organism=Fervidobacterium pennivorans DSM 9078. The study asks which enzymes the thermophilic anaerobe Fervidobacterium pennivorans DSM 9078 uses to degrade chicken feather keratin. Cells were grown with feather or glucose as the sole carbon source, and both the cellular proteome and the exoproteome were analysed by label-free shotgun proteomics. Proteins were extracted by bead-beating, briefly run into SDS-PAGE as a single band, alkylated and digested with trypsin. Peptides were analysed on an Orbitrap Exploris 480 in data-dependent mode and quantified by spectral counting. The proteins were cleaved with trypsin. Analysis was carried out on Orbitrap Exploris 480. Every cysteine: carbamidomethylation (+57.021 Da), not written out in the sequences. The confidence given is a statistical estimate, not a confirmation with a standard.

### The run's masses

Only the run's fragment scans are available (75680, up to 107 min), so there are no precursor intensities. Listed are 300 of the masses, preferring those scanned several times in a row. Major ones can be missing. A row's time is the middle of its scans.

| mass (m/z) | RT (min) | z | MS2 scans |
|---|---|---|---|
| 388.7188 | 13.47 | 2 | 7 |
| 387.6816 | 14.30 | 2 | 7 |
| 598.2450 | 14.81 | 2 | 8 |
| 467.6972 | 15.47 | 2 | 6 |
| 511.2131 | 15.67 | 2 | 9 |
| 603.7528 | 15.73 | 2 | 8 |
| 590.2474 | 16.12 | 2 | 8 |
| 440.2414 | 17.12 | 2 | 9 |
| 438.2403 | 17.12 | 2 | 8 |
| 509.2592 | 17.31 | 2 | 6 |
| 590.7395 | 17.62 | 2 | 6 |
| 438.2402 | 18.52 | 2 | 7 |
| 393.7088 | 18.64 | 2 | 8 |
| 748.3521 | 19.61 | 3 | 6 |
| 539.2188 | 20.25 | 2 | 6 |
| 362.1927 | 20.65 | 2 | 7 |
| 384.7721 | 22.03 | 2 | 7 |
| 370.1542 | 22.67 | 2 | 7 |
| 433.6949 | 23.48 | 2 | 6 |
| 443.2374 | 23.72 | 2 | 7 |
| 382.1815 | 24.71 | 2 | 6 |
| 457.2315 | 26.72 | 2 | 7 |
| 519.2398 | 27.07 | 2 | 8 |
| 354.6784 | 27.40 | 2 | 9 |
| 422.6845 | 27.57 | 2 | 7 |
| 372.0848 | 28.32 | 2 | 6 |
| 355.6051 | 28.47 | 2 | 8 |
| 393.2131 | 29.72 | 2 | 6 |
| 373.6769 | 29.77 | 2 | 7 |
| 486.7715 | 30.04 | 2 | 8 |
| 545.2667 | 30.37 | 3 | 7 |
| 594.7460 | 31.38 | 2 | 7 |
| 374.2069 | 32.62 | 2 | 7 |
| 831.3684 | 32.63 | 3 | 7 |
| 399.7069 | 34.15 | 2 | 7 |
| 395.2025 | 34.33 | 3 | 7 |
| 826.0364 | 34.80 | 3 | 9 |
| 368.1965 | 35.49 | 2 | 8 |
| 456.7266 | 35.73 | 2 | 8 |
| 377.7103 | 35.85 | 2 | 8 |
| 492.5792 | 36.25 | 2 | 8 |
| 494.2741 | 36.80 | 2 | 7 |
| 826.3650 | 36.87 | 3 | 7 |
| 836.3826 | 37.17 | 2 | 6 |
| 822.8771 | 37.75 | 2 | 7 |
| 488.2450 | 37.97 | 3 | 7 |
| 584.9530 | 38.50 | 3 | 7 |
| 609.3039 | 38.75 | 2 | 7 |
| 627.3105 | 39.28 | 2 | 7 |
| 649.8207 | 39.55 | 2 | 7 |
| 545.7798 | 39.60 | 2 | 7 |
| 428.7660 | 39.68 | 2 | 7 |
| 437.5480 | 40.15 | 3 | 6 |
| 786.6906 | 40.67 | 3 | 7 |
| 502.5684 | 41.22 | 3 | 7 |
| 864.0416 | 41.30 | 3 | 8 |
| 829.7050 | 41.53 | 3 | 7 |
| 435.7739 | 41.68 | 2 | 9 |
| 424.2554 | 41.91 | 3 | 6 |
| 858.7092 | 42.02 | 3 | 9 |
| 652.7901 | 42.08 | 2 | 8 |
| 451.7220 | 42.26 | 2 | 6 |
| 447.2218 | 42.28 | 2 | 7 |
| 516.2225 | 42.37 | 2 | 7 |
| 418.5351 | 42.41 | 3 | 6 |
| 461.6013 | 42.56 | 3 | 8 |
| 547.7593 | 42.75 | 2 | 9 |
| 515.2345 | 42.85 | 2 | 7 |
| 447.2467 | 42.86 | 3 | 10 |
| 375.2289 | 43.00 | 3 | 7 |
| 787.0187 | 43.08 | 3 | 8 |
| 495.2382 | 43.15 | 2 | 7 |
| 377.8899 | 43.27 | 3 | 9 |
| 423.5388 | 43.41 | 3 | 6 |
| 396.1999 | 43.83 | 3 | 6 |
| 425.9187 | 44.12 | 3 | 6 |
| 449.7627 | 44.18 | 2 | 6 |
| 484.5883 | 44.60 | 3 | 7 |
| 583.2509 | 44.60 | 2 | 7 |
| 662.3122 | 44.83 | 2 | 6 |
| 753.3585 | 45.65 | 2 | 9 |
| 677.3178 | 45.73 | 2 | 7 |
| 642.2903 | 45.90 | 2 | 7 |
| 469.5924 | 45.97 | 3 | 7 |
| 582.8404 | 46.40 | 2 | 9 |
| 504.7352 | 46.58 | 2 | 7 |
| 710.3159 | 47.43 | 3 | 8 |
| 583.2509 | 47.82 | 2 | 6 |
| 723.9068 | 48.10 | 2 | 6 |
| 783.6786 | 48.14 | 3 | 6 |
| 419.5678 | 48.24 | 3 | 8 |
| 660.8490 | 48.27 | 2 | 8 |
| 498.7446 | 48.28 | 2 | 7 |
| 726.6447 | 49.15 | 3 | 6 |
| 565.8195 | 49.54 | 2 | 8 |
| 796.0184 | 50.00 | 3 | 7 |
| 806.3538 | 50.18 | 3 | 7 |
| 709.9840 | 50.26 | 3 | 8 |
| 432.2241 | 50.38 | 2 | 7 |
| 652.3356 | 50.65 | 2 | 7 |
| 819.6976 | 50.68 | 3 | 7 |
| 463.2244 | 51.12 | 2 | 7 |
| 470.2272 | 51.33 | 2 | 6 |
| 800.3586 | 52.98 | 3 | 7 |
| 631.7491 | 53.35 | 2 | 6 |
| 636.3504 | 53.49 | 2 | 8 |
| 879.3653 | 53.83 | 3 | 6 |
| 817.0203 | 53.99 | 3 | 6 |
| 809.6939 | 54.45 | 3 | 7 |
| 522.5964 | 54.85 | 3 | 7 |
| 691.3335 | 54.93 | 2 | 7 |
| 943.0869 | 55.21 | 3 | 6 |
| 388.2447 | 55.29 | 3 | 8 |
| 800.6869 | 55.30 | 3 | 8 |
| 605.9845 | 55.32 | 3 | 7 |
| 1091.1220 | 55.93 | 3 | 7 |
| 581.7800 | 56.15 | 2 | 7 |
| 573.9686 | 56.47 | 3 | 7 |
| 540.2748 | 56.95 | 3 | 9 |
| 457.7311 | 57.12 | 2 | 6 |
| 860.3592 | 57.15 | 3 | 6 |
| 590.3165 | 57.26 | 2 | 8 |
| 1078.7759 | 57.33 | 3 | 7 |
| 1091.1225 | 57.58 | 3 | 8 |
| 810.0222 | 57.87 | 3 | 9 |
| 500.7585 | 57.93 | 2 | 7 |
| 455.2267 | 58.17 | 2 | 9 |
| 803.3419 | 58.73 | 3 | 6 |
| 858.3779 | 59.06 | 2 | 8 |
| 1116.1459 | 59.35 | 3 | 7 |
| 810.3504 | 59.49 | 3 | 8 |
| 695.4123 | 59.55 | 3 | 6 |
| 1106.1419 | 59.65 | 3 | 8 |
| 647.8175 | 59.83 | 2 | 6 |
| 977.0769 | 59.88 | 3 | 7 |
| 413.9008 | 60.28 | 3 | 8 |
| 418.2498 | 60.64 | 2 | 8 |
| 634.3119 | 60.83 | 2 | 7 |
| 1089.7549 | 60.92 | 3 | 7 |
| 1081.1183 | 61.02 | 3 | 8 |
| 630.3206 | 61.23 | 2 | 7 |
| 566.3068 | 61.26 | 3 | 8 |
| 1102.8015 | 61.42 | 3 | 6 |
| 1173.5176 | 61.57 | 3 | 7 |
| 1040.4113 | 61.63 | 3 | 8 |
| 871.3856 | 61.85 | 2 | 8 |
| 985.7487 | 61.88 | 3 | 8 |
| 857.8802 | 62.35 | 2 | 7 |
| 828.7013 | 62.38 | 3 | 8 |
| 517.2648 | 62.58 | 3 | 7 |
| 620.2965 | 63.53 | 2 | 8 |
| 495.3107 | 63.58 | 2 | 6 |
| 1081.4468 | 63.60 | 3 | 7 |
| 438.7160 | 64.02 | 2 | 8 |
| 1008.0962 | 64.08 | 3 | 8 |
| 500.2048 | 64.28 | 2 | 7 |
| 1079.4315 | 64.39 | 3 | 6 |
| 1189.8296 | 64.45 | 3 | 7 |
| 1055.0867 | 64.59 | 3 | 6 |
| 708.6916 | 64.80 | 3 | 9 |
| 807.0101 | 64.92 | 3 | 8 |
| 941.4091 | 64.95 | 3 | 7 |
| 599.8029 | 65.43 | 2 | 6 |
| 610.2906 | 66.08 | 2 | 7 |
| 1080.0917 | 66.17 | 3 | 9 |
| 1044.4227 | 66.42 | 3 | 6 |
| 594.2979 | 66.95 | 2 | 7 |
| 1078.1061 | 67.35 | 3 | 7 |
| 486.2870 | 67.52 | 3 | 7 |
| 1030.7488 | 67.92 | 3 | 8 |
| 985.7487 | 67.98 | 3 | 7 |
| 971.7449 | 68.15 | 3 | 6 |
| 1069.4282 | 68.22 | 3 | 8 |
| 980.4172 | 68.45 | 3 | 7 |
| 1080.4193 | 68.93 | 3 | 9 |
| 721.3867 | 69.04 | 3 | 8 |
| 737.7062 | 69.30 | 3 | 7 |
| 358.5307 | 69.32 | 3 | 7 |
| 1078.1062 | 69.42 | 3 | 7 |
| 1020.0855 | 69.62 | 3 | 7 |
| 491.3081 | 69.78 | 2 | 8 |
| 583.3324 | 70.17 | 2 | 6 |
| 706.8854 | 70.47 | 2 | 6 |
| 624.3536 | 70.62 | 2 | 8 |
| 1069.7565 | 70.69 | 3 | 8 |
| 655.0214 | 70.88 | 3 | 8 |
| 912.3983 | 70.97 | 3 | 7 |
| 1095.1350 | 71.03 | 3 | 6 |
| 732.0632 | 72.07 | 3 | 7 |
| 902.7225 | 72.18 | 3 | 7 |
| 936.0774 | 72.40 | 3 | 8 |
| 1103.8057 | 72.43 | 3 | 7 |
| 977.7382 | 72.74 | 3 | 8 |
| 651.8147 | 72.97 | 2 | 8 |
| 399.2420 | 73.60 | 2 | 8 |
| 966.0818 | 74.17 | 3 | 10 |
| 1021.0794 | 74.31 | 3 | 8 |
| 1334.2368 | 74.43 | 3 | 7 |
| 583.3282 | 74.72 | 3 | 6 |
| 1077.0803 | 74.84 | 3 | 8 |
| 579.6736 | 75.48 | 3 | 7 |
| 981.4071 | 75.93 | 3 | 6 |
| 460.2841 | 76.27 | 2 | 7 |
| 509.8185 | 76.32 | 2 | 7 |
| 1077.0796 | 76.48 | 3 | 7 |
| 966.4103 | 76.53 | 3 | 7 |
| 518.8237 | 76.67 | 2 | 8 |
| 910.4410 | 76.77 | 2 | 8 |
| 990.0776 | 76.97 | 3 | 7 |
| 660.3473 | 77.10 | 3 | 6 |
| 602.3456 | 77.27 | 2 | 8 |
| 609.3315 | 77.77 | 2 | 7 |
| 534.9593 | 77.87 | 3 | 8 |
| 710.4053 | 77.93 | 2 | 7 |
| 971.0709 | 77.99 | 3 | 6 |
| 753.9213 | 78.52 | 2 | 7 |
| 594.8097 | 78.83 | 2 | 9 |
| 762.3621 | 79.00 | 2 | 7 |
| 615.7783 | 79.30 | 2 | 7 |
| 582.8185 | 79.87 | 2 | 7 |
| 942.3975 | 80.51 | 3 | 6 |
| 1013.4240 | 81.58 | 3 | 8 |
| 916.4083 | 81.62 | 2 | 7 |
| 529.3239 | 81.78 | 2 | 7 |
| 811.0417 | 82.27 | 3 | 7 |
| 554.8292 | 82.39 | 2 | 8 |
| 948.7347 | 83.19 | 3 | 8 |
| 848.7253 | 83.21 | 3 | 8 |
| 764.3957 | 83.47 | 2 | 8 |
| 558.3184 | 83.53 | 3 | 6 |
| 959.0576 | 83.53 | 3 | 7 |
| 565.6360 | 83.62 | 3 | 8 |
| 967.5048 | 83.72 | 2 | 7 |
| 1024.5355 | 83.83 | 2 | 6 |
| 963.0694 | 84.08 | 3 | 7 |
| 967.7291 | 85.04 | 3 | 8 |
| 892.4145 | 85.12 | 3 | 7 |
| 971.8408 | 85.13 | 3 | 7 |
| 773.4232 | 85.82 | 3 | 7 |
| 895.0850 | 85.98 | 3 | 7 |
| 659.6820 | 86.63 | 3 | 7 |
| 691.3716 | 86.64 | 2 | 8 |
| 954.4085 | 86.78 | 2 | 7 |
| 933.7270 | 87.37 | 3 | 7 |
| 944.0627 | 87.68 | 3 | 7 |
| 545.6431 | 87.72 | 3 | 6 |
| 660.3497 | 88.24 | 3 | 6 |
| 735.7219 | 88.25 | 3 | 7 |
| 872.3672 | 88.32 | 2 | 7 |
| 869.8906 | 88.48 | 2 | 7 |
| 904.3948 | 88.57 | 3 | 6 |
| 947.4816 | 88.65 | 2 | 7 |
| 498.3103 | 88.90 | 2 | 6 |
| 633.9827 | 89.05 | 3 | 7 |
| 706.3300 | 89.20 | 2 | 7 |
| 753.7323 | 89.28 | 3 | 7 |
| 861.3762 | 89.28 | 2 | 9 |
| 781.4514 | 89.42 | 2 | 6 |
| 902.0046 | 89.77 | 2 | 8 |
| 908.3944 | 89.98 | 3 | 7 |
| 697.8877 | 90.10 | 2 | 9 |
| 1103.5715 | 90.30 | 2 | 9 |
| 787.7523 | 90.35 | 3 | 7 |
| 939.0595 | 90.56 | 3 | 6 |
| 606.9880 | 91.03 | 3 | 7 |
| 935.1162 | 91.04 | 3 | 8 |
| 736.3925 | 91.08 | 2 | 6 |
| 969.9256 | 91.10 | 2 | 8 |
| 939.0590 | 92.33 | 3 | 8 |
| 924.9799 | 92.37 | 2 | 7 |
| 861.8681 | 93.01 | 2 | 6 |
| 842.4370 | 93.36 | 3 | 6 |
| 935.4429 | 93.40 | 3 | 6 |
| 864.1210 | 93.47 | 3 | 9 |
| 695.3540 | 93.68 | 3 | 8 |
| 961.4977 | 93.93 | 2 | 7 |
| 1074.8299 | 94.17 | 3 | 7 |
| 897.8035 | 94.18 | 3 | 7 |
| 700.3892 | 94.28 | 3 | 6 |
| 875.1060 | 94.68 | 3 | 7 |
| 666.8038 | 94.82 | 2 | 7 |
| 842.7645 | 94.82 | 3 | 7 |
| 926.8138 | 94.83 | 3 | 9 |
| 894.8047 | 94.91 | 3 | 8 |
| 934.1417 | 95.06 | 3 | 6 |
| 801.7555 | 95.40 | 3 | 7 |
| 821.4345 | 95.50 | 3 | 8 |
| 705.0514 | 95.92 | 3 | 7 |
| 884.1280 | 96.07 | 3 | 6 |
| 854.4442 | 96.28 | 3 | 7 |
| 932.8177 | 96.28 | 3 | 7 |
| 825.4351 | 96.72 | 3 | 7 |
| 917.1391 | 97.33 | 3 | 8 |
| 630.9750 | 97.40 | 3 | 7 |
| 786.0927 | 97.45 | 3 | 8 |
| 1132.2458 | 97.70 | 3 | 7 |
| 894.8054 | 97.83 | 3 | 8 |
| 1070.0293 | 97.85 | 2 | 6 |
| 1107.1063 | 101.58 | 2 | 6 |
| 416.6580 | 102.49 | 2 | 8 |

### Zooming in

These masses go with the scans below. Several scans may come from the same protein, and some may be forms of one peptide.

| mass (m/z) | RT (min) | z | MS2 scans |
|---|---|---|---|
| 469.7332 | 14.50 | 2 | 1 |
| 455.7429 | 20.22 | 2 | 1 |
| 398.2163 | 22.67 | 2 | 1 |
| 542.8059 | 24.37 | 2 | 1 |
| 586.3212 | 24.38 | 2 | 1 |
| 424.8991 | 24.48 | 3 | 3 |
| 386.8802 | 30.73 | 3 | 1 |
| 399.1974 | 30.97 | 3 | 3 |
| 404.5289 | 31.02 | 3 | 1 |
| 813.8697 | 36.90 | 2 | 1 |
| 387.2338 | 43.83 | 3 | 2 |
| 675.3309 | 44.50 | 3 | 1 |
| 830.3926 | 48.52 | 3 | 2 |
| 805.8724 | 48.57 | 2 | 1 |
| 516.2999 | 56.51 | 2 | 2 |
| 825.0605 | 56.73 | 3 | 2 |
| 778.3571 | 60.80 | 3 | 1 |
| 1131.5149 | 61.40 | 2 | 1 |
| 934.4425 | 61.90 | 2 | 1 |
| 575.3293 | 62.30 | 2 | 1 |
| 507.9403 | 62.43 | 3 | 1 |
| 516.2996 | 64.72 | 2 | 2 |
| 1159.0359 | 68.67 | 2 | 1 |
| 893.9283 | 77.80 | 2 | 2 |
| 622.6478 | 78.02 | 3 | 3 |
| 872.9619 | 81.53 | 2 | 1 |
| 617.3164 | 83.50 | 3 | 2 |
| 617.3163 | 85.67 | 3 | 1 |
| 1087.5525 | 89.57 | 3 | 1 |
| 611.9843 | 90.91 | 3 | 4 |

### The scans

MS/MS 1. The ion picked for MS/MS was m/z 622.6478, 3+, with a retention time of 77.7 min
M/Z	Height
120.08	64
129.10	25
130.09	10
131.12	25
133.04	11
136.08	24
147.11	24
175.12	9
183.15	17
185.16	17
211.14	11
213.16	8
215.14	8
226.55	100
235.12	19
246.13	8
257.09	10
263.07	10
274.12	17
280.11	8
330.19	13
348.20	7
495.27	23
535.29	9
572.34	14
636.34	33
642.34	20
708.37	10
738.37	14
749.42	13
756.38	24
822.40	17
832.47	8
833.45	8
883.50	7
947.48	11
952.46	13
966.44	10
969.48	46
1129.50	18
Plausible peptides:
* HPIFFNVDM(ox)ITM(ox)QIK, probability 99%
Source protein: Dipeptidase, putative (Ferpe_1227, H9UCS2)
Peak assignments:
- Imm-F, 120.08
- y1-H2O+, 129.10
- y1-NH3+, 130.09
- y1+, 147.11
- b2+, 235.12
- b3-H2O+, 330.19
- b3+, 348.20
- b4+, 495.27
- y4+, 535.29
- y5-CH4SO+, 572.34
- y5+, 636.34
- b5+, 642.34
- b6-H2O+, 738.37
- y6+, 749.42
- b6+, 756.38
- b8-H2O+, 952.46

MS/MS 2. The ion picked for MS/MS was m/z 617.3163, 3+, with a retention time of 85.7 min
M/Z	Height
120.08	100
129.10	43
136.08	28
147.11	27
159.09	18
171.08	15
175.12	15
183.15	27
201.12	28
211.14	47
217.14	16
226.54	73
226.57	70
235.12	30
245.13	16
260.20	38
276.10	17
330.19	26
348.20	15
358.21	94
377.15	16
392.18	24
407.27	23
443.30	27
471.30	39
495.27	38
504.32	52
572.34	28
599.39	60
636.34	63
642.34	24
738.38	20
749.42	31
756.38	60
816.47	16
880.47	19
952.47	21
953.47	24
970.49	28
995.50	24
Relative to scan 1, the neutral mass is about 15.99 Da lighter. Shared peaks include scan 1's b2+, b3+, b4+, b5+, b6+, y1+, y5+ and y6+.
Plausible peptides:
* HPIFFNVDMITM(ox)QIK, probability 99%
Source protein: Dipeptidase, putative (Ferpe_1227, H9UCS2)
Peak assignments:
- Imm-F, 120.08
- y1-H2O+, 129.10
- y1+, 147.11
- int PI-CO, 183.15
- int PI, 211.14
- int MI-CO, 217.14
- b2+, 235.12
- int MI, 245.13
- y2+, 260.20
- int M(ox)Q, 276.10
- b3-H2O+, 330.19
- b3+, 348.20
- int PIF, 358.21
- int TM(ox)Q, 377.15
- y4-CH4SO+, 471.30
- b4+, 495.27
- y5+, 636.34
- b5+, 642.34
- b6-H2O+, 738.38
- y6+, 749.42
- b6+, 756.38
- y7-CH4SO+, 816.47
- y7+, 880.47
- b8-H2O+, 952.47
- b8-H2O+ isotope, 953.47
- b8+, 970.49
- y8+, 995.50

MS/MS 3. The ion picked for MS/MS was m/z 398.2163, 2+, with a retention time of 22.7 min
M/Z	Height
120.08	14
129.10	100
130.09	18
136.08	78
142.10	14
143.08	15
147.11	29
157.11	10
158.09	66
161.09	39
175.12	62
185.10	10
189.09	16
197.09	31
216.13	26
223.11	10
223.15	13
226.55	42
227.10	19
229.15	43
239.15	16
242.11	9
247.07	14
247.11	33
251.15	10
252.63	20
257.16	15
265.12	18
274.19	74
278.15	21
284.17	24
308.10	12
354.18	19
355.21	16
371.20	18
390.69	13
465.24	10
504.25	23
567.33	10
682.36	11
Plausible peptides: not identified

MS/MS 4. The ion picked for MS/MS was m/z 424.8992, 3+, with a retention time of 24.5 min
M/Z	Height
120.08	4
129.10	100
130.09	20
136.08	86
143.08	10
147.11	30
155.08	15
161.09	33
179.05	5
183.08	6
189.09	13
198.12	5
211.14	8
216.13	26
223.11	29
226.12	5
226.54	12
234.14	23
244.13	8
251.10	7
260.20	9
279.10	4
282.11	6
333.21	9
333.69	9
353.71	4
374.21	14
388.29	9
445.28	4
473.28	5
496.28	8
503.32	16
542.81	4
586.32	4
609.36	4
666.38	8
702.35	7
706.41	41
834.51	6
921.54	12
Plausible peptides:
* TSYSKPLYVSK, probability 99%
Source protein: Dipeptidase, putative (Ferpe_1227, H9UCS2)
Peak assignments:
- y1-H2O+, 129.10
- y1-NH3+, 130.09
- Imm-Y, 136.08
- y1+, 147.11
- a2+, 161.09
- b2+, 189.09
- int PL, 211.14
- y2-H2O+, 216.13
- int SY-CO, 223.11
- y2+, 234.14
- int SY, 251.10
- y3+, 333.21
- y6++, 353.71
- int PLY, 374.21
- int PLYV, 473.28
- y4+, 496.28
- y9++, 542.81
- y10++, 586.32
- y5+, 609.36
- y6+, 706.41
- y7+, 834.51
- y8+, 921.54

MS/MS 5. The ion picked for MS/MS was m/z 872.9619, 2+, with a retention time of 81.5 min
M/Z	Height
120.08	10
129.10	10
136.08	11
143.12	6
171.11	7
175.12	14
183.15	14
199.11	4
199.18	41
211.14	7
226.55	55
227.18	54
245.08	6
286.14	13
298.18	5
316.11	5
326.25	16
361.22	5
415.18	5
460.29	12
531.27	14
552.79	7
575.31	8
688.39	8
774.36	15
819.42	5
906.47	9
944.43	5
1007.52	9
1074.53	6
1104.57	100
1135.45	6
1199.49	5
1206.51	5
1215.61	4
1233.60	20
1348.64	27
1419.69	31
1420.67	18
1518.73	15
Plausible peptides:
* LIVADEPTSMLDVSVR, probability 99%
Source protein: Oligopeptide/dipeptide ABC transporter, ATP-binding protein (Ferpe_1458, H9UDD4)
Peak assignments:
- int VA-CO, 143.12
- int VA, 171.11
- y1+, 175.12
- int PT, 199.11
- a2+, 199.18
- b2+, 227.18
- int DE, 245.08
- int VAD, 286.14
- int ADE, 316.11
- b3+, 326.25
- y3+, 361.22
- int VADE, 415.18
- y4+, 460.29
- y10++, 552.79
- y5+, 575.31
- y6+, 688.39
- y8+, 906.47
- y9+, 1007.52
- y10+, 1104.57
- y11-H2O+, 1215.61
- y11+, 1233.60
- y12+, 1348.64
- y13+, 1419.69
- y14+, 1518.73

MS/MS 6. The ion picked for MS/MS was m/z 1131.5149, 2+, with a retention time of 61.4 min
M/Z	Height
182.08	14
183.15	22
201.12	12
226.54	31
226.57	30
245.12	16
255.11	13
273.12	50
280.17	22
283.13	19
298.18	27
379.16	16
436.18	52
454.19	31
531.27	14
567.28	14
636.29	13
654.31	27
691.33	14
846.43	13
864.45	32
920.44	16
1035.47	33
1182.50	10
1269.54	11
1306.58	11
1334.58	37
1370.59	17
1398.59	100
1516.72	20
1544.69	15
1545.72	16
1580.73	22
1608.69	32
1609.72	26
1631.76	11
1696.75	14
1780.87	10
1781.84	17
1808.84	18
Plausible peptides:
* IYREETQDM(ox)SEPISIGGGTY, probability 99%
Source protein: Dipeptidase, putative (Ferpe_1227, H9UCS2)
Peak assignments:
- y1+, 182.08
- int IS, 201.12
- int GGGT, 273.12
- int PIS-H2O, 280.17
- y2+, 283.13
- int PIS, 298.18
- y4-H2O+, 379.16
- y5-H2O+, 436.18
- y5+, 454.19
- y6+, 567.28
- y7-H2O+, 636.29
- y7+, 654.31
- b5+, 691.33
- y9-H2O+, 846.43
- y9+, 864.45
- b7+, 920.44
- b8+, 1035.47
- b9+, 1182.50
- b10+, 1269.54
- b11-CH4SO+, 1334.58
- a11+, 1370.59
- b11+, 1398.59
- b14-CH4SO+, 1631.76
- b15+, 1808.84

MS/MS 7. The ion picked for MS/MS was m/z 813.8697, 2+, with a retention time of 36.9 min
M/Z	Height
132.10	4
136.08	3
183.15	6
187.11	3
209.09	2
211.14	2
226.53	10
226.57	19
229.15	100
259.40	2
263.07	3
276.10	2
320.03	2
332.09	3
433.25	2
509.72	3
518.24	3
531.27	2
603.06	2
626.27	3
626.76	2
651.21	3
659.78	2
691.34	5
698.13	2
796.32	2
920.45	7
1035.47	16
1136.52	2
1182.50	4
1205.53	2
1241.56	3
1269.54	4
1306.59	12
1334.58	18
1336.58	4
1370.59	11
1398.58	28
Against scan 6, the neutral mass is about 635.29 Da lighter. Shared peaks include scan 6's b5+, b7+, b8+, b9+, b10+ and b11+. Moved by the same mass: scan 6's y9+ to 229.15 (y2+ here).
Plausible peptides:
* IYREETQDM(ox)SEPI, probability 99%
Source protein: Dipeptidase, putative (Ferpe_1227, H9UCS2)
Peak assignments:
- y1+, 132.10
- Imm-Y, 136.08
- y2+, 229.15
- int DM(ox), 263.07
- b3+, 433.25
- b8-NH3++, 509.72
- b8++, 518.24
- b10-H2O++, 626.27
- b10-NH3++, 626.76
- b5+, 691.34
- b7+, 920.45
- b8+, 1035.47
- b9+, 1182.50
- b10-CH4SO+, 1205.53
- b10+, 1269.54
- b11-CH4SO+, 1334.58
- a11+, 1370.59
- b11+, 1398.58

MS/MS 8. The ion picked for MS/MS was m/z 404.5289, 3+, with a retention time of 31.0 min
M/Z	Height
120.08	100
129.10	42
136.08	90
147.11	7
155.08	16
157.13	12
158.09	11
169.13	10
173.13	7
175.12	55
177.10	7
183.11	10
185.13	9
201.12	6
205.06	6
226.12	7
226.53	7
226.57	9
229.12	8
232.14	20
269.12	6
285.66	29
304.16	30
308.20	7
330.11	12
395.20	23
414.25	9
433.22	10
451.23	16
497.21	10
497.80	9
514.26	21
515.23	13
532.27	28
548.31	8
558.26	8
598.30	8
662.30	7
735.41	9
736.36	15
Plausible peptides:
* EAM(ox)KGFEVER, probability 90%
Source protein: Dipeptidase, putative (Ferpe_1227, H9UCS2)
Peak assignments:
- Imm-F, 120.08
- y1-NH3+, 158.09
- y1+, 175.12
- int EV-CO, 201.12
- int EV, 229.12
- y2+, 304.16
- b3-H2O+, 330.11
- y4-H2O+, 514.26
- b5-H2O+, 515.23
- y4+, 532.27
- b6-H2O+, 662.30
- y6+, 736.36

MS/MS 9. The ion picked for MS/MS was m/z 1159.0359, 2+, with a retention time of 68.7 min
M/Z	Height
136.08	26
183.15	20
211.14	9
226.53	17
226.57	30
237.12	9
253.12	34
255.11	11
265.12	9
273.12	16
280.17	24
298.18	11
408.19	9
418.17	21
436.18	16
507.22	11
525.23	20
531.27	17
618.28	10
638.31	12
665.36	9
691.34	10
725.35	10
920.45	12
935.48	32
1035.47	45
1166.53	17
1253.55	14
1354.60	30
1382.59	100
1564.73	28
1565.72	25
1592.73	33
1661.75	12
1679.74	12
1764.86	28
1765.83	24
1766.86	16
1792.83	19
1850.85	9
Against scan 6, this peptide measures about 55.04 Da heavier. The peaks in common include scan 6's b5+, b7+ and b8+.
Plausible peptides:
* IYREETQDMSEPISIGGGTYA, probability 99%
Source protein: Dipeptidase, putative (Ferpe_1227, H9UCS2)
Peak assignments:
- Imm-Y, 136.08
- int PI-CO, 183.15
- int PI, 211.14
- int TY-CO, 237.12
- y2+, 253.12
- int TY, 265.12
- int GGGT, 273.12
- int PIS-H2O, 280.17
- int PIS, 298.18
- y6-H2O+, 507.22
- y6+, 525.23
- b10-H2O++, 618.28
- y7+, 638.31
- b5+, 691.34
- y8+, 725.35
- b7+, 920.45
- y10+, 935.48
- b8+, 1035.47
- b9+, 1166.53
- b10+, 1253.55
- a11+, 1354.60
- b11+, 1382.59
- a13+, 1564.73
- b13+, 1592.73
- b14-H2O+, 1661.75
- b14+, 1679.74
- b15+, 1792.83

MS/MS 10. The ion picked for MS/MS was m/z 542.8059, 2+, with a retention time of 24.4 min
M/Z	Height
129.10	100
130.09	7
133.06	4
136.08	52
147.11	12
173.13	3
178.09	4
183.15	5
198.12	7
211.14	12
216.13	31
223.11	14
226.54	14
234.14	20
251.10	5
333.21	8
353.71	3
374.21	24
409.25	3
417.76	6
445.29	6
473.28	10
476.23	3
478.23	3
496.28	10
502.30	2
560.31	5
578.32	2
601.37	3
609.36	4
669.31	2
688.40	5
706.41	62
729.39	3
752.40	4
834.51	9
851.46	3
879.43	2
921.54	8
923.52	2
Against scan 4, this peptide measures about 188.08 Da lighter. Shared peaks include that scan's y2+, y3+, y4+, y5+, y6+, y6++, y7+ and y8+.
Plausible peptides:
* YSKPLYVSK, probability 99%
Source protein: Dipeptidase, putative (Ferpe_1227, H9UCS2)
Peak assignments:
- y1-H2O+, 129.10
- y1-NH3+, 130.09
- Imm-Y, 136.08
- y1+, 147.11
- int PL-CO, 183.15
- int PL, 211.14
- y2-H2O+, 216.13
- a2+, 223.11
- y2+, 234.14
- b2+, 251.10
- y3+, 333.21
- y6++, 353.71
- int PLY, 374.21
- y7-NH3++, 409.25
- y7++, 417.76
- int PLYV, 473.28
- y4+, 496.28
- int KPLY, 502.30
- y5+, 609.36
- y6-H2O+, 688.40
- y6+, 706.41
- b6+, 752.40
- y7+, 834.51
- b7+, 851.46
- y8+, 921.54

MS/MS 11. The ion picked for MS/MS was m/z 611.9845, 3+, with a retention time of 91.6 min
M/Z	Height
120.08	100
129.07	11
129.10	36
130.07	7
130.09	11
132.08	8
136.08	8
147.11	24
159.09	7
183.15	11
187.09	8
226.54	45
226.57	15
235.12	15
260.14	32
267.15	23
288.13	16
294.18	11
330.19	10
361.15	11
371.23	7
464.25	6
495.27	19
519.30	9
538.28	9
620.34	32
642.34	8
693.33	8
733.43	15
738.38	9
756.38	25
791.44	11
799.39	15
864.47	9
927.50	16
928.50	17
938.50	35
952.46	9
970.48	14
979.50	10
Relative to scan 2, this peptide measures about 16.00 Da lighter. The peaks in common include scan 2's b2+, b4+, b5+, b6+, b8+ and y1+. Moved by the same mass: that scan's y5+ to 620.34, y6+ to 733.43, y7+ to 864.47, y8+ to 979.50.
Plausible peptides:
* HPIFFNVDMITMQIK, probability 99%
Source protein: Dipeptidase, putative (Ferpe_1227, H9UCS2)
Peak assignments:
- Imm-F, 120.08
- y1-H2O+, 129.10
- y1-NH3+, 130.09
- y1+, 147.11
- b2+, 235.12
- b3-H2O+, 330.19
- int TMQ, 361.15
- y3-NH3+, 371.23
- b4+, 495.27
- y4+, 519.30
- y5+, 620.34
- b5+, 642.34
- y6+, 733.43
- b6-H2O+, 738.38
- b6+, 756.38
- y7+, 864.47
- b8-H2O+, 952.46
- b8+, 970.48
- y8+, 979.50

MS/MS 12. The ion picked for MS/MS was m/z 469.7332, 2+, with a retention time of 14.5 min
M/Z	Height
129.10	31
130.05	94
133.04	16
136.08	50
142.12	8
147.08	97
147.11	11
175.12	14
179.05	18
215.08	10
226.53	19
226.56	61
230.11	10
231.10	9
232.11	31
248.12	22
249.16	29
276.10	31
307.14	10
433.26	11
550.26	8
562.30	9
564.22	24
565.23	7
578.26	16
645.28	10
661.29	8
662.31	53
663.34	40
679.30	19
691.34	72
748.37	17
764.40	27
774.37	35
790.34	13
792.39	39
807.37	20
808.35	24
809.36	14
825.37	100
Plausible peptides:
* IYREETQ, probability 99%
Source protein: Dipeptidase, putative (Ferpe_1227, H9UCS2)
Peak assignments:
- y1-NH3+, 130.05
- Imm-Y, 136.08
- y1+, 147.08
- y2-H2O+, 230.11
- y2-NH3+, 231.10
- y2+, 248.12
- a2+, 249.16
- b3+, 433.26
- b4+, 562.30
- int YREE, 578.26
- y5-NH3+, 645.28
- y5+, 662.31
- a5+, 663.34
- b5+, 691.34
- a6+, 764.40
- b6-H2O+, 774.37
- b6+, 792.39
- y6-H2O+, 807.37
- y6-NH3+, 808.35
- y6+, 825.37

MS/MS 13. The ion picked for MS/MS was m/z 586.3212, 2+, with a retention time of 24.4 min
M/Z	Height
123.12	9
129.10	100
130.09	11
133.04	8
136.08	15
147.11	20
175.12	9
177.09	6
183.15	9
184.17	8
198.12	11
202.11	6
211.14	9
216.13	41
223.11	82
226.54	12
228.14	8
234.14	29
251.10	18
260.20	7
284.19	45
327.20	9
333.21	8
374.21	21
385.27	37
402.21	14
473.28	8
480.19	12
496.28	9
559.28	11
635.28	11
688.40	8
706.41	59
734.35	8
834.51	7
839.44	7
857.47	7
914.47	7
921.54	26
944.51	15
Relative to scan 10, this peptide measures about 87.03 Da heavier. The peaks in common include scan 10's y1+, y2+, y3+, y4+, y6+, y7+ and y8+. Moved by the same mass: scan 10's b6+ to 839.44 (b7+ here).
Plausible peptides:
* SYSKPLYVSK, probability 99%
Source protein: Dipeptidase, putative (Ferpe_1227, H9UCS2)
Peak assignments:
- y1-H2O+, 129.10
- y1-NH3+, 130.09
- Imm-Y, 136.08
- y1+, 147.11
- int PL-CO, 183.15
- int PL, 211.14
- y2-H2O+, 216.13
- a2+, 223.11
- y2+, 234.14
- b2+, 251.10
- y3+, 333.21
- int PLY, 374.21
- int PLYV, 473.28
- y4+, 496.28
- y6-H2O+, 688.40
- y6+, 706.41
- y7+, 834.51
- b7+, 839.44
- y8+, 921.54

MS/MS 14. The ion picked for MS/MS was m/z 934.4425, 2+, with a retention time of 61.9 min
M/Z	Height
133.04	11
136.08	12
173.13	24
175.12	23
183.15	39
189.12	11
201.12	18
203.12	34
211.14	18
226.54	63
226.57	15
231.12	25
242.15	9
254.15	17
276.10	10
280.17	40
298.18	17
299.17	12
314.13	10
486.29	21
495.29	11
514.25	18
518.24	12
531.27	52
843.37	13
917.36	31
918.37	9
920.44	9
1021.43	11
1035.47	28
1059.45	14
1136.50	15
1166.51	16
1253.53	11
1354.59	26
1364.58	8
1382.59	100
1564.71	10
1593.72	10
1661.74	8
Relative to scan 9, this peptide measures about 449.19 Da lighter. The peaks in common include scan 9's b7+, b8+, b9+, b10+ and b11+. Shifted by that mass: scan 9's y7+ to 189.12 (y2+ here), y10+ to 486.29 (y5+ here).
Plausible peptides:
* IYREETQDMSEPISIG, probability 90%
Source protein: Dipeptidase, putative (Ferpe_1227, H9UCS2)
Peak assignments:
- Imm-Y, 136.08
- y2+, 189.12
- int PIS-H2O, 280.17
- int PIS, 298.18
- int SEP, 314.13
- y5+, 486.29
- b8++, 518.24
- b7+, 920.44
- b8+, 1035.47
- y10-NH3+, 1059.45
- b9+, 1166.51
- b10+, 1253.53
- a11+, 1354.59
- b11-H2O+, 1364.58
- b11+, 1382.59
- b14-H2O+, 1661.74

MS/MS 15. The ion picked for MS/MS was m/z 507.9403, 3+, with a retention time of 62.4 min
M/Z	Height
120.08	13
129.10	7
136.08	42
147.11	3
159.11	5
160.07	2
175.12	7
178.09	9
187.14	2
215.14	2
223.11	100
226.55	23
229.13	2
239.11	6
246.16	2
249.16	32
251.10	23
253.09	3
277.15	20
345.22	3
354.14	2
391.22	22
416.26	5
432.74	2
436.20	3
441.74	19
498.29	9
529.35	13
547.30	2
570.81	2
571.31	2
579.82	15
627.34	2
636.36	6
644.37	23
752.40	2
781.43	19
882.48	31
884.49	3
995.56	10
Plausible peptides:
* SYLYITHDLAVAR, probability 99%
Source protein: Oligopeptide/dipeptide ABC transporter, ATP-binding protein (Ferpe_1458, H9UDD4)
Peak assignments:
- Imm-Y, 136.08
- y1+, 175.12
- int IT-CO, 187.14
- int IT, 215.14
- a2+, 223.11
- int TH, 239.11
- y2+, 246.16
- int YL-CO, 249.16
- b2+, 251.10
- int HD, 253.09
- int YL, 277.15
- y3+, 345.22
- int THD, 354.14
- y7++, 391.22
- y4+, 416.26
- y8-H2O++, 432.74
- y8++, 441.74
- y9++, 498.29
- y5+, 529.35
- y10-H2O++, 570.81
- y10-NH3++, 571.31
- y10++, 579.82
- y6-NH3+, 627.34
- y11++, 636.36
- y6+, 644.37
- y7+, 781.43
- y8+, 882.48
- y9+, 995.56

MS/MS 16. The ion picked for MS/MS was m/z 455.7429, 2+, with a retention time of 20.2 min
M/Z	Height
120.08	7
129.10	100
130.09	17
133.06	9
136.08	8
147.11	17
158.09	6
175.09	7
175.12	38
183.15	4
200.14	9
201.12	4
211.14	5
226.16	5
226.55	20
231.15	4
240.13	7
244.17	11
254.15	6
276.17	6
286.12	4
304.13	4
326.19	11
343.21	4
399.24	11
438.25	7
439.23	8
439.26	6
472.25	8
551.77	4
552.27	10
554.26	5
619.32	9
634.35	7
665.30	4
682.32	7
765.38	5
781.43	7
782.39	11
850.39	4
Plausible peptides:
* KYFPAER, probability 70%
Source protein: Oligopeptide/dipeptide ABC transporter, ATP-binding protein (Ferpe_1458, H9UDD4), if the peptide is right
Peak assignments:
- Imm-F, 120.08
- Imm-Y, 136.08
- y1-NH3+, 158.09
- y1+, 175.12
- b3+, 439.23
- y4+, 472.25
- y5+, 619.32
- y6+, 782.39

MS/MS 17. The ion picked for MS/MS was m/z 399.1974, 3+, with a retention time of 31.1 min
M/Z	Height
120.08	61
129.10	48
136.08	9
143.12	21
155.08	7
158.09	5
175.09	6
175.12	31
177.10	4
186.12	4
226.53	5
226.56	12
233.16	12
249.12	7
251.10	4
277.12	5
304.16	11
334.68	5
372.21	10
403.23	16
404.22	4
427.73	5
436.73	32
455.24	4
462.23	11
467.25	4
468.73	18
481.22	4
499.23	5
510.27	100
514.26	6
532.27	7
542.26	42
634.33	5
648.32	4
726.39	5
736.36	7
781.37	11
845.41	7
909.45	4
Compared with scan 8, the neutral mass is about 15.99 Da lighter. The peaks in common include that scan's y1+, y2+, y4+ and y6+.
Plausible peptides:
* EAMKGFEVER, probability 99%
Source protein: Dipeptidase, putative (Ferpe_1227, H9UCS2)
Peak assignments:
- Imm-F, 120.08
- y1-NH3+, 158.09
- y1+, 175.12
- y2+, 304.16
- y3+, 403.23
- int KGFE, 462.23
- b5-H2O+, 499.23
- y4-H2O+, 514.26
- y4+, 532.27
- y6+, 736.36

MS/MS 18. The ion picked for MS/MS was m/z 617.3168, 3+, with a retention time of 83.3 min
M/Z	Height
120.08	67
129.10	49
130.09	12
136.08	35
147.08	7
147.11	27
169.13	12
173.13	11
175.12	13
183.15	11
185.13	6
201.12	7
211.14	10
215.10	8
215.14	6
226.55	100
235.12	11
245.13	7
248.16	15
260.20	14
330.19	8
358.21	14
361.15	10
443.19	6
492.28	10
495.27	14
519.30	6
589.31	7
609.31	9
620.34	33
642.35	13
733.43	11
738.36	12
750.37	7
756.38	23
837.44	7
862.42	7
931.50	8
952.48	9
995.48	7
The same precursor as scan 2, but 2 min earlier. A modification may sit on another residue here, which would move the fragments between the two sites. Recurring here: scan 2's b2+, b4+, b5+, b6+, y1+, y2+ and y8+.
Plausible peptides:
* HPIFFNVDM(ox)ITMQIK, probability 99%
Source protein: Dipeptidase, putative (Ferpe_1227, H9UCS2)
Peak assignments:
- Imm-F, 120.08
- y1-H2O+, 129.10
- y1-NH3+, 130.09
- y1+, 147.11
- int PI-CO, 183.15
- int PI, 211.14
- int VD, 215.10
- int IT, 215.14
- b2+, 235.12
- y2+, 260.20
- b3-H2O+, 330.19
- y6-H2O++, 358.21
- int TMQ, 361.15
- b4+, 495.27
- y4+, 519.30
- y5+, 620.34
- b5+, 642.35
- y6+, 733.43
- b6+, 756.38
- b7-H2O+, 837.44
- b8-H2O+, 952.48
- y8+, 995.48

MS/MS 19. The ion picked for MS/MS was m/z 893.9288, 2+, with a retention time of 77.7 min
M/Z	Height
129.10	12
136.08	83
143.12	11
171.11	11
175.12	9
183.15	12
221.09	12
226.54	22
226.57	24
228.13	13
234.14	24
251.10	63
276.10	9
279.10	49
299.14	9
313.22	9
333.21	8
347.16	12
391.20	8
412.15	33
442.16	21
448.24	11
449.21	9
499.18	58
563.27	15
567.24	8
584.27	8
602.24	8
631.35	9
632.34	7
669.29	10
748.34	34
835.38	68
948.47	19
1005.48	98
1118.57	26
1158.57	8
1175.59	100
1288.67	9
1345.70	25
Plausible peptides:
* DYYGIGLGISGQDDVSK, probability 99%
Source protein: Dipeptidase, putative (Ferpe_1227, H9UCS2)
Peak assignments:
- y1-H2O+, 129.10
- Imm-Y, 136.08
- int GI-CO, 143.12
- int GI, 171.11
- int YG, 221.09
- int GIG, 228.13
- y2+, 234.14
- a2+, 251.10
- b2+, 279.10
- y3+, 333.21
- int YGIG, 391.20
- b3+, 442.16
- y4+, 448.24
- b4+, 499.18
- y5+, 563.27
- b6+, 669.29
- y7+, 748.34
- y8+, 835.38
- y9+, 948.47
- y10+, 1005.48
- y11+, 1118.57
- y12-NH3+, 1158.57
- y12+, 1175.59
- y13+, 1288.67
- y14+, 1345.70

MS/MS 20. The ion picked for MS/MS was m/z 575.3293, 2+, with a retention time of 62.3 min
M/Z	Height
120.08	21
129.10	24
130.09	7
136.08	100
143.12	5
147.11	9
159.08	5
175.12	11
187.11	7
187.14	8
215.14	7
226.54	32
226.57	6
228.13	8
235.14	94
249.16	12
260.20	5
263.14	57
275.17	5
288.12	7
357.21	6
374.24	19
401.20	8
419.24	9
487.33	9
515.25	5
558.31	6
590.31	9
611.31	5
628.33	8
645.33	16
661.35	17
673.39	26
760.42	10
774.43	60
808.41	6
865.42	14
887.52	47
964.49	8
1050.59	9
Plausible peptides:
* VYITGELNLK, probability 99%
Source protein: Uncharacterized protein (Ferpe_1089, H9UCF1)
Peak assignments:
- y1-H2O+, 129.10
- y1-NH3+, 130.09
- Imm-Y, 136.08
- y1+, 147.11
- int TG, 159.08
- int IT-CO, 187.14
- int IT, 215.14
- int LN, 228.13
- a2+, 235.14
- y2+, 260.20
- b2+, 263.14
- int TGE, 288.12
- y3-NH3+, 357.21
- y3+, 374.24
- int ITGE, 401.20
- y4+, 487.33
- y6+, 673.39
- y7+, 774.43
- y8+, 887.52
- y9+, 1050.59

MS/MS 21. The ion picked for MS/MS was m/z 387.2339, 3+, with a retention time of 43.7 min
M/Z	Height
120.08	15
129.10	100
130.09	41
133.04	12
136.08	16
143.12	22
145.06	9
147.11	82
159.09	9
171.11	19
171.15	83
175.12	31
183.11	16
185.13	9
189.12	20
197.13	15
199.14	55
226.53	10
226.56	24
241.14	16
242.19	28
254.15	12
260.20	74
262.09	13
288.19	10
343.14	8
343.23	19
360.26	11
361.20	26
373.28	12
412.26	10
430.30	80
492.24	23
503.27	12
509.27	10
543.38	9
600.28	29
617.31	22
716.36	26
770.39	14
Plausible peptides:
* KLTCNLGILK, probability 99%
Source protein: Dipeptidase, putative (Ferpe_1227, H9UCS2)
Peak assignments:
- y1-H2O+, 129.10
- y1-NH3+, 130.09
- Imm-C(cam), 133.04
- int LG-CO, 143.12
- y1+, 147.11
- int LG, 171.11
- b2+, 242.19
- y2+, 260.20
- int TC, 262.09
- b3+, 343.23
- y3+, 373.28
- y4+, 430.30
- b4+, 503.27
- y5+, 543.38
- b5-NH3+, 600.28
- b5+, 617.31
- b7-NH3+, 770.39

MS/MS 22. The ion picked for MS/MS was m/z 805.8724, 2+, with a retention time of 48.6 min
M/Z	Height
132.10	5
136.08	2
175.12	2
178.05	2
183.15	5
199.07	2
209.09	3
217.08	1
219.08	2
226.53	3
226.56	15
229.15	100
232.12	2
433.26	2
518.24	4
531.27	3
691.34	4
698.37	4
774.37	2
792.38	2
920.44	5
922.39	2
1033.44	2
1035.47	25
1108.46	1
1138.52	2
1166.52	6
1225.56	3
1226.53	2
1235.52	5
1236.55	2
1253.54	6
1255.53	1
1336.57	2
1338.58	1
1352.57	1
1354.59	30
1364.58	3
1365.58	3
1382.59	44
Compared with scan 7, this peptide measures about 15.99 Da lighter. Recurring here: scan 7's b3+, b5+, b7+, b8+, b8++, y1+ and y2+. Shifted by that mass: that scan's b9+ to 1166.52, b10+ to 1253.54, b11+ to 1382.59.
Plausible peptides:
* IYREETQDMSEPI, probability 99%
Source protein: Dipeptidase, putative (Ferpe_1227, H9UCS2)
Peak assignments:
- y1+, 132.10
- Imm-Y, 136.08
- int SE-H2O, 199.07
- int SE, 217.08
- int MS, 219.08
- y2+, 229.15
- b3+, 433.26
- b8++, 518.24
- b5+, 691.34
- b6-H2O+, 774.37
- b6+, 792.38
- b7+, 920.44
- b8+, 1035.47
- a9+, 1138.52
- b9+, 1166.52
- a10+, 1225.56
- b10-H2O+, 1235.52
- b10+, 1253.54
- a11+, 1354.59
- b11-H2O+, 1364.58
- b11-NH3+, 1365.58
- b11+, 1382.59

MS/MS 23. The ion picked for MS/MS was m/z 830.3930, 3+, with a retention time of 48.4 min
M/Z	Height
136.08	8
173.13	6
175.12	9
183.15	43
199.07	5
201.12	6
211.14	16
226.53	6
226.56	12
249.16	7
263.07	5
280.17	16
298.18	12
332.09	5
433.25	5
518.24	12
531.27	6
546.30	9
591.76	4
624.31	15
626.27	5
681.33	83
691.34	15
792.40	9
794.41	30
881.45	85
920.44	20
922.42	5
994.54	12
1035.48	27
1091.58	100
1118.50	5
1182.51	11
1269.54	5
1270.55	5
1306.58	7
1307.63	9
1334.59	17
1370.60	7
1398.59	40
Relative to scan 6, the neutral mass is about 227.14 Da heavier. Recurring here: scan 6's b5+, b7+, b8+, b9+, b10+ and b11+. Shifted by that mass: scan 6's y5+ to 681.33 (y7+ here), y6+ to 794.41 (y8+ here), y7+ to 881.45 (y9+ here), y9+ to 1091.58 (y11+ here).
Plausible peptides:
* IYREETQDM(ox)SEPISIGGGTYAR, probability 99%
Source protein: Dipeptidase, putative (Ferpe_1227, H9UCS2)
Peak assignments:
- Imm-Y, 136.08
- int IS-CO, 173.13
- y1+, 175.12
- int PI-CO, 183.15
- int IS, 201.12
- int PI, 211.14
- a2+, 249.16
- int DM(ox), 263.07
- int PIS-H2O, 280.17
- int PIS, 298.18
- b3+, 433.25
- b8++, 518.24
- y11++, 546.30
- b9++, 591.76
- y6+, 624.31
- b10-H2O++, 626.27
- y7+, 681.33
- b5+, 691.34
- b6+, 792.40
- y8+, 794.41
- y9+, 881.45
- b7+, 920.44
- y10+, 994.54
- b8+, 1035.48
- y11+, 1091.58
- b9-CH4SO+, 1118.50
- b9+, 1182.51
- b10+, 1269.54
- b10+ isotope, 1270.55
- b11-CH4SO+, 1334.59
- b11+, 1398.59

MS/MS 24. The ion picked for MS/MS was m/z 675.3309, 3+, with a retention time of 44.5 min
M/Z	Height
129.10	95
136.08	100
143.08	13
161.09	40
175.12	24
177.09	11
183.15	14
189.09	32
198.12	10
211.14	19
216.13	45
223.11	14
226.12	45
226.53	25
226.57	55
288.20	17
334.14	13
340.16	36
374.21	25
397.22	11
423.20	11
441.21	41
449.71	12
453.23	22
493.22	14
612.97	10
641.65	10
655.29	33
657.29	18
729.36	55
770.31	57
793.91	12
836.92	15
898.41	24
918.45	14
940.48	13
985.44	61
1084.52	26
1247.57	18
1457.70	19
Compared with scan 4, this peptide measures about 751.30 Da heavier. Recurring here: scan 4's b2+. Shifted by that mass: that scan's y1+ to 898.41 (y7+ here), y2+ to 985.44 (y8+ here), y3+ to 1084.52 (y9+ here), y4+ to 1247.57 (y10+ here), y6+ to 1457.70 (y12+ here).
Plausible peptides:
* TSYSKPLYVSKDSDFMR, probability 99%
Source protein: Dipeptidase, putative (Ferpe_1227, H9UCS2)
Peak assignments:
- Imm-Y, 136.08
- a2+, 161.09
- y1+, 175.12
- int PL-CO, 183.15
- b2+, 189.09
- int SK-H2O, 198.12
- int PL, 211.14
- int SK, 216.13
- b3-H2O+, 334.14
- int PLY, 374.21
- y7++, 449.71
- y3+, 453.23
- y8++, 493.22
- y16+++, 641.65
- y5+, 655.29
- y12++, 729.36
- y6+, 770.31
- y14++, 836.92
- y7+, 898.41
- y15++, 918.45
- b8+, 940.48
- y8+, 985.44
- y9+, 1084.52
- y10+, 1247.57
- y12+, 1457.70

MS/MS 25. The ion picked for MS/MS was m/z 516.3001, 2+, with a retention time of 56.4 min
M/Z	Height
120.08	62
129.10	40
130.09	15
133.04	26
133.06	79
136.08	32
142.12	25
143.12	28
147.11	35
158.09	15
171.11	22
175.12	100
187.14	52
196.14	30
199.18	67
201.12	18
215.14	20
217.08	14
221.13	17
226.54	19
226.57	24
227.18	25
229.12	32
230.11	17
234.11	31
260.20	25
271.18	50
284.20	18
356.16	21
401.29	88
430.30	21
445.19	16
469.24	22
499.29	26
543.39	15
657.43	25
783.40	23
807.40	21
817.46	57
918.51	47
Against scan 21, the neutral mass is about 128.09 Da lighter. The peaks in common include that scan's y1+, y2+, y4+ and y5+. Moved by the same mass: that scan's b3+ to 215.14 (b2+ here).
Plausible peptides:
* LTCNLGILK, probability 99%
Source protein: Dipeptidase, putative (Ferpe_1227, H9UCS2)
Peak assignments:
- y1-H2O+, 129.10
- y1-NH3+, 130.09
- Imm-C(cam), 133.04
- y1+, 147.11
- a2+, 187.14
- b2+, 215.14
- y2+, 260.20
- int LGI, 284.20
- y4+, 430.30
- int CNLG, 445.19
- y5+, 543.39
- y6+, 657.43
- y7+, 817.46
- y8+, 918.51

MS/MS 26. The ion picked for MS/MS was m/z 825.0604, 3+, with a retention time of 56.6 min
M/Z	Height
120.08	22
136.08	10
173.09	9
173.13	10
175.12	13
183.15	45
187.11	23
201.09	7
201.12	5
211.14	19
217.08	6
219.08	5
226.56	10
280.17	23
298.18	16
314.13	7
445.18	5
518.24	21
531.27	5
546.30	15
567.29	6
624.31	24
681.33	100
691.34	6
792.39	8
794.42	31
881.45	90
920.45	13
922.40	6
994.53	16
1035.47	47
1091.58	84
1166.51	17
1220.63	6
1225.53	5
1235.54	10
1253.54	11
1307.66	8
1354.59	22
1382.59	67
Compared with scan 23, the neutral mass is about 16.00 Da lighter. Recurring here: that scan's y1+, y6+, y7+, y8+, y9+, y10+, y11+ and y11++. Moved by the same mass: that scan's b9+ to 1166.51, b10+ to 1253.54, b11+ to 1382.59.
Plausible peptides:
* IYREETQDMSEPISIGGGTYAR, probability 99%
Source protein: Dipeptidase, putative (Ferpe_1227, H9UCS2)
Peak assignments:
- Imm-Y, 136.08
- int IS-CO, 173.13
- y1+, 175.12
- int PI-CO, 183.15
- int IS, 201.12
- int PI, 211.14
- int SE, 217.08
- int MS, 219.08
- int PIS-H2O, 280.17
- int PIS, 298.18
- int SEP, 314.13
- b8++, 518.24
- y11++, 546.30
- y5+, 567.29
- y6+, 624.31
- y7+, 681.33
- b5+, 691.34
- b6+, 792.39
- y8+, 794.42
- y9+, 881.45
- b7+, 920.45
- y10+, 994.53
- b8+, 1035.47
- y11+, 1091.58
- b9+, 1166.51
- y12+, 1220.63
- b10-H2O+, 1235.54
- b10+, 1253.54
- y13+, 1307.66
- a11+, 1354.59
- b11+, 1382.59

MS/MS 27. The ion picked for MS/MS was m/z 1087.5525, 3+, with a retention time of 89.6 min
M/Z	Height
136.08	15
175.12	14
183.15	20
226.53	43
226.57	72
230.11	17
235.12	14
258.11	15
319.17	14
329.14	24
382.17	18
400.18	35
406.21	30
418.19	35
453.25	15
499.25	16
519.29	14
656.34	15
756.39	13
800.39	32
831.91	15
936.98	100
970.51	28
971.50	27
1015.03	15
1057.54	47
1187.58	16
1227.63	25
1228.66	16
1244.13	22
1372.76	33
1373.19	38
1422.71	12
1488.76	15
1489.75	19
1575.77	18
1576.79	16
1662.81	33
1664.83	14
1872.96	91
Plausible peptides: unknown

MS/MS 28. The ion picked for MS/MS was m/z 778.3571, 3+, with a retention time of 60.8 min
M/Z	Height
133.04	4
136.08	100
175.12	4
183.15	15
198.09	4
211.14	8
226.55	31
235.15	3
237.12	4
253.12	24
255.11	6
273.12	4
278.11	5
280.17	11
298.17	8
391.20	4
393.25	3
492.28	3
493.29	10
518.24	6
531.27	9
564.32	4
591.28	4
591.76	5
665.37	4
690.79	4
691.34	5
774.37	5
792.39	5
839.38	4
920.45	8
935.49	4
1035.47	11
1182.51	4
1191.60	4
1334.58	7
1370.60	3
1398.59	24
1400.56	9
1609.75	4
Compared with scan 9, the neutral mass is about 15.99 Da heavier. Shared peaks include scan 9's b5+, b7+, b8+, y2+ and y10+. Shifted by that mass: that scan's b9+ to 1182.51, b11+ to 1398.59.
Plausible peptides:
* IYREETQDM(ox)SEPISIGGGTYA, probability 90%
Source protein: Dipeptidase, putative (Ferpe_1227, H9UCS2)
Peak assignments:
- Imm-Y, 136.08
- int PI-CO, 183.15
- int PI, 211.14
- y2+, 253.12
- int GGGT, 273.12
- int PIS-H2O, 280.17
- int PIS, 298.17
- b8++, 518.24
- b9++, 591.76
- b11-H2O++, 690.79
- b5+, 691.34
- b6-H2O+, 774.37
- b6+, 792.39
- b14-H2O++, 839.38
- b7+, 920.45
- y10+, 935.49
- b8+, 1035.47
- b9+, 1182.51
- b11-CH4SO+, 1334.58
- a11+, 1370.60
- b11+, 1398.59

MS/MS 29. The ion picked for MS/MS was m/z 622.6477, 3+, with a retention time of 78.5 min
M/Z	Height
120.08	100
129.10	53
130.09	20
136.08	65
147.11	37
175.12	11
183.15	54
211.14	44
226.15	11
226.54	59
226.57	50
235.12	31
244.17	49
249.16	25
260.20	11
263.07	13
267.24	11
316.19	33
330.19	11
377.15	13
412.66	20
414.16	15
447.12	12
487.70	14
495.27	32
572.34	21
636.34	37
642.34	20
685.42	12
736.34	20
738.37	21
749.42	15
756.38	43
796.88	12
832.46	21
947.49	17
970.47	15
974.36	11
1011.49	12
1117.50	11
Same precursor as scan 1. The peaks in common include scan 1's b2+, b4+, b5+, b6+, y1+, y5+ and y6+.
Plausible peptides:
* HPIFFNVDM(ox)ITM(ox)QIK, probability 99%
Source protein: Dipeptidase, putative (Ferpe_1227, H9UCS2)
Peak assignments:
- Imm-F, 120.08
- y1-H2O+, 129.10
- y1-NH3+, 130.09
- y1+, 147.11
- b2+, 235.12
- y2+, 260.20
- b3-H2O+, 330.19
- int TM(ox)Q, 377.15
- b4+, 495.27
- y5-CH4SO+, 572.34
- y5+, 636.34
- b5+, 642.34
- y6-CH4SO+, 685.42
- b6-H2O+, 738.37
- y6+, 749.42
- b6+, 756.38
- y7-CH4SO+, 832.46
- y8-CH4SO+, 947.49
- b8+, 970.47
- y8+, 1011.49
- b9+, 1117.50

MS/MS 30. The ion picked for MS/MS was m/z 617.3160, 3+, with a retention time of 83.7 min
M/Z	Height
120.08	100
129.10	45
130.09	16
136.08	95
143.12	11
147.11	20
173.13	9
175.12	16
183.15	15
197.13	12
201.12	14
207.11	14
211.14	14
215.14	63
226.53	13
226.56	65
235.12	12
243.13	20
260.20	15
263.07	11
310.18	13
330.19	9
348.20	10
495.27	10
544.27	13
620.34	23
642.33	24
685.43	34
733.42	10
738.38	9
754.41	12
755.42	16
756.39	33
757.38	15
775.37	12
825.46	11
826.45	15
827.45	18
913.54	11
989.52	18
Same precursor as scan 2, but 2 min earlier. A modification may sit on another residue here, which would move the fragments between the two sites. Shared peaks include that scan's b2+, b4+, b5+, b6+, y1+ and y2+.
Plausible peptides:
* HPIFFNVDM(ox)ITMQIK, probability 99%
Source protein: Dipeptidase, putative (Ferpe_1227, H9UCS2)
Peak assignments:
- Imm-F, 120.08
- y1-H2O+, 129.10
- y1-NH3+, 130.09
- y1+, 147.11
- b2+, 235.12
- y2+, 260.20
- b3-H2O+, 330.19
- b4+, 495.27
- y5+, 620.34
- b5+, 642.33
- y6+, 733.42
- b6-H2O+, 738.38
- b6+, 756.39

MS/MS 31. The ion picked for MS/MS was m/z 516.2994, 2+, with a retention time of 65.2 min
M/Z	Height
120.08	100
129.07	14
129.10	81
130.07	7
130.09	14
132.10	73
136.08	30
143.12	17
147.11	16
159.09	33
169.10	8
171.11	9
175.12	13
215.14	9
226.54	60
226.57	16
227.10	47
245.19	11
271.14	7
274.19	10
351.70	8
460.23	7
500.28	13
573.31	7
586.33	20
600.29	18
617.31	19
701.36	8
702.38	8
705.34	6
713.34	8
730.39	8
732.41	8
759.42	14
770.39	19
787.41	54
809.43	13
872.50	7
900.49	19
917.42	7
Relative to scan 21, the neutral mass is about 128.10 Da lighter. The peaks in common include that scan's b5+. Shifted by that mass: that scan's y2+ to 132.10 (y1+ here), y3+ to 245.19 (y2+ here).
Plausible peptides:
* KLTCNLGIL, probability 98%
Source protein: Dipeptidase, putative (Ferpe_1227, H9UCS2)
Peak assignments:
- y1+, 132.10
- y2+, 245.19
- b5-NH3+, 600.29
- b5+, 617.31
- b6+, 730.39
- a7+, 759.42
- b7-NH3+, 770.39
- b7+, 787.41
- a8+, 872.50
- b8+, 900.49

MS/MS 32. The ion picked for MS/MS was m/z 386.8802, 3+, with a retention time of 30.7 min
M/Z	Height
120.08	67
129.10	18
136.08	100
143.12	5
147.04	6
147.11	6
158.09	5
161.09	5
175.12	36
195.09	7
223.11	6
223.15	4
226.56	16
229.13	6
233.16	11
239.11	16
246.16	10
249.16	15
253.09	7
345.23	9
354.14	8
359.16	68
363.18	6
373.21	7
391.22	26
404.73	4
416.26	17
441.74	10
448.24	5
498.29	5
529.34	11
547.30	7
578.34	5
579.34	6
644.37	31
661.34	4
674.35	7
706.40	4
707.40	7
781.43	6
Relative to scan 15, this peptide measures about 363.18 Da lighter. The peaks in common include scan 15's y2+, y4+, y5+, y6+, y7+, y7++, y8++ and y9++.
Plausible peptides:
* YITHDLAVAR, probability 99%
Source protein: Oligopeptide/dipeptide ABC transporter, ATP-binding protein (Ferpe_1458, H9UDD4)
Peak assignments:
- Imm-Y, 136.08
- y1-NH3+, 158.09
- y1+, 175.12
- y2-NH3+, 229.13
- int TH, 239.11
- y2+, 246.16
- a2+, 249.16
- int HD, 253.09
- int THD, 354.14
- b6-H2O++, 363.18
- y7++, 391.22
- y4+, 416.26
- y8++, 441.74
- y9++, 498.29
- y5+, 529.34
- y6+, 644.37
- y7+, 781.43

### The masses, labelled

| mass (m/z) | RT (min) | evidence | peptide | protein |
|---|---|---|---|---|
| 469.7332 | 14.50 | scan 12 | IYREETQ | Dipeptidase, putative (H9UCS2) |
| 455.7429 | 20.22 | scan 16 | KYFPAER (uncertain) | Oligopeptide/dipeptide ABC transporter, ATP-binding protein (H9UDD4), if the peptide is right |
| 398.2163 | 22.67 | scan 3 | not assigned | - |
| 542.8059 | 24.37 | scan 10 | YSKPLYVSK | Dipeptidase, putative (H9UCS2) |
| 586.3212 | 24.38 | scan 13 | SYSKPLYVSK | Dipeptidase, putative (H9UCS2) |
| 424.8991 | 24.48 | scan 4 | TSYSKPLYVSK | Dipeptidase, putative (H9UCS2) |
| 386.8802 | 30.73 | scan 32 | YITHDLAVAR | Oligopeptide/dipeptide ABC transporter, ATP-binding protein (H9UDD4) |
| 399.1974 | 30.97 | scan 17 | EAMKGFEVER | Dipeptidase, putative (H9UCS2) |
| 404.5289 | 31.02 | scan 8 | EAM(ox)KGFEVER | Dipeptidase, putative (H9UCS2) |
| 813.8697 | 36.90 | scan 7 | IYREETQDM(ox)SEPI | Dipeptidase, putative (H9UCS2) |
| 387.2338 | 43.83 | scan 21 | KLTCNLGILK | Dipeptidase, putative (H9UCS2) |
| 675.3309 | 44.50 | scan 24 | TSYSKPLYVSKDSDFMR | Dipeptidase, putative (H9UCS2) |
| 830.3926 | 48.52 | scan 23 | IYREETQDM(ox)SEPISIGGGTYAR | Dipeptidase, putative (H9UCS2) |
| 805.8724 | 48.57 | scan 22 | IYREETQDMSEPI | Dipeptidase, putative (H9UCS2) |
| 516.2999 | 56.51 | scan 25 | LTCNLGILK | Dipeptidase, putative (H9UCS2) |
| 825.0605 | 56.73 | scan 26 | IYREETQDMSEPISIGGGTYAR | Dipeptidase, putative (H9UCS2) |
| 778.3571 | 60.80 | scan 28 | IYREETQDM(ox)SEPISIGGGTYA | Dipeptidase, putative (H9UCS2) |
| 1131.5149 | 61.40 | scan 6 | IYREETQDM(ox)SEPISIGGGTY | Dipeptidase, putative (H9UCS2) |
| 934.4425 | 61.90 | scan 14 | IYREETQDMSEPISIG | Dipeptidase, putative (H9UCS2) |
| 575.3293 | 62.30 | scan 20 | VYITGELNLK | Uncharacterized protein (H9UCF1) |
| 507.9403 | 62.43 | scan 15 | SYLYITHDLAVAR | Oligopeptide/dipeptide ABC transporter, ATP-binding protein (H9UDD4) |
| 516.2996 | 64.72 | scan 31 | KLTCNLGIL | Dipeptidase, putative (H9UCS2) |
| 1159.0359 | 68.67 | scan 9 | IYREETQDMSEPISIGGGTYA | Dipeptidase, putative (H9UCS2) |
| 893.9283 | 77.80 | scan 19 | DYYGIGLGISGQDDVSK | Dipeptidase, putative (H9UCS2) |
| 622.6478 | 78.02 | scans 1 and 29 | HPIFFNVDM(ox)ITM(ox)QIK | Dipeptidase, putative (H9UCS2) |
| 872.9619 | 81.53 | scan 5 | LIVADEPTSMLDVSVR | Oligopeptide/dipeptide ABC transporter, ATP-binding protein (H9UDD4) |
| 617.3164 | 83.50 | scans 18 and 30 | HPIFFNVDM(ox)ITMQIK | Dipeptidase, putative (H9UCS2) |
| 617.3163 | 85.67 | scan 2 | HPIFFNVDMITM(ox)QIK | Dipeptidase, putative (H9UCS2) |
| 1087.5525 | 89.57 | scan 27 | not assigned | - |
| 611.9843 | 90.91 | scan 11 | HPIFFNVDMITMQIK | Dipeptidase, putative (H9UCS2) |

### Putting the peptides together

- Scans 1, 2, 4, 6, 7, 8, 9, 10, 11, 12, 13, 14, 17, 18, 19, 21, 22, 23, 24, 25, 26, 28, 29, 30 and 31: 16 peptides of Dipeptidase, putative (Ferpe_1227, H9UCS2). These scans cover residues 308-334, 348-389 and 394-415 of its 463 residues.
- Scans 5, 15 and 32: 3 peptides of Oligopeptide/dipeptide ABC transporter, ATP-binding protein (Ferpe_1458, H9UDD4). These scans cover residues 179-194 and 211-223 of its 331 residues. Scan 16 may belong here too.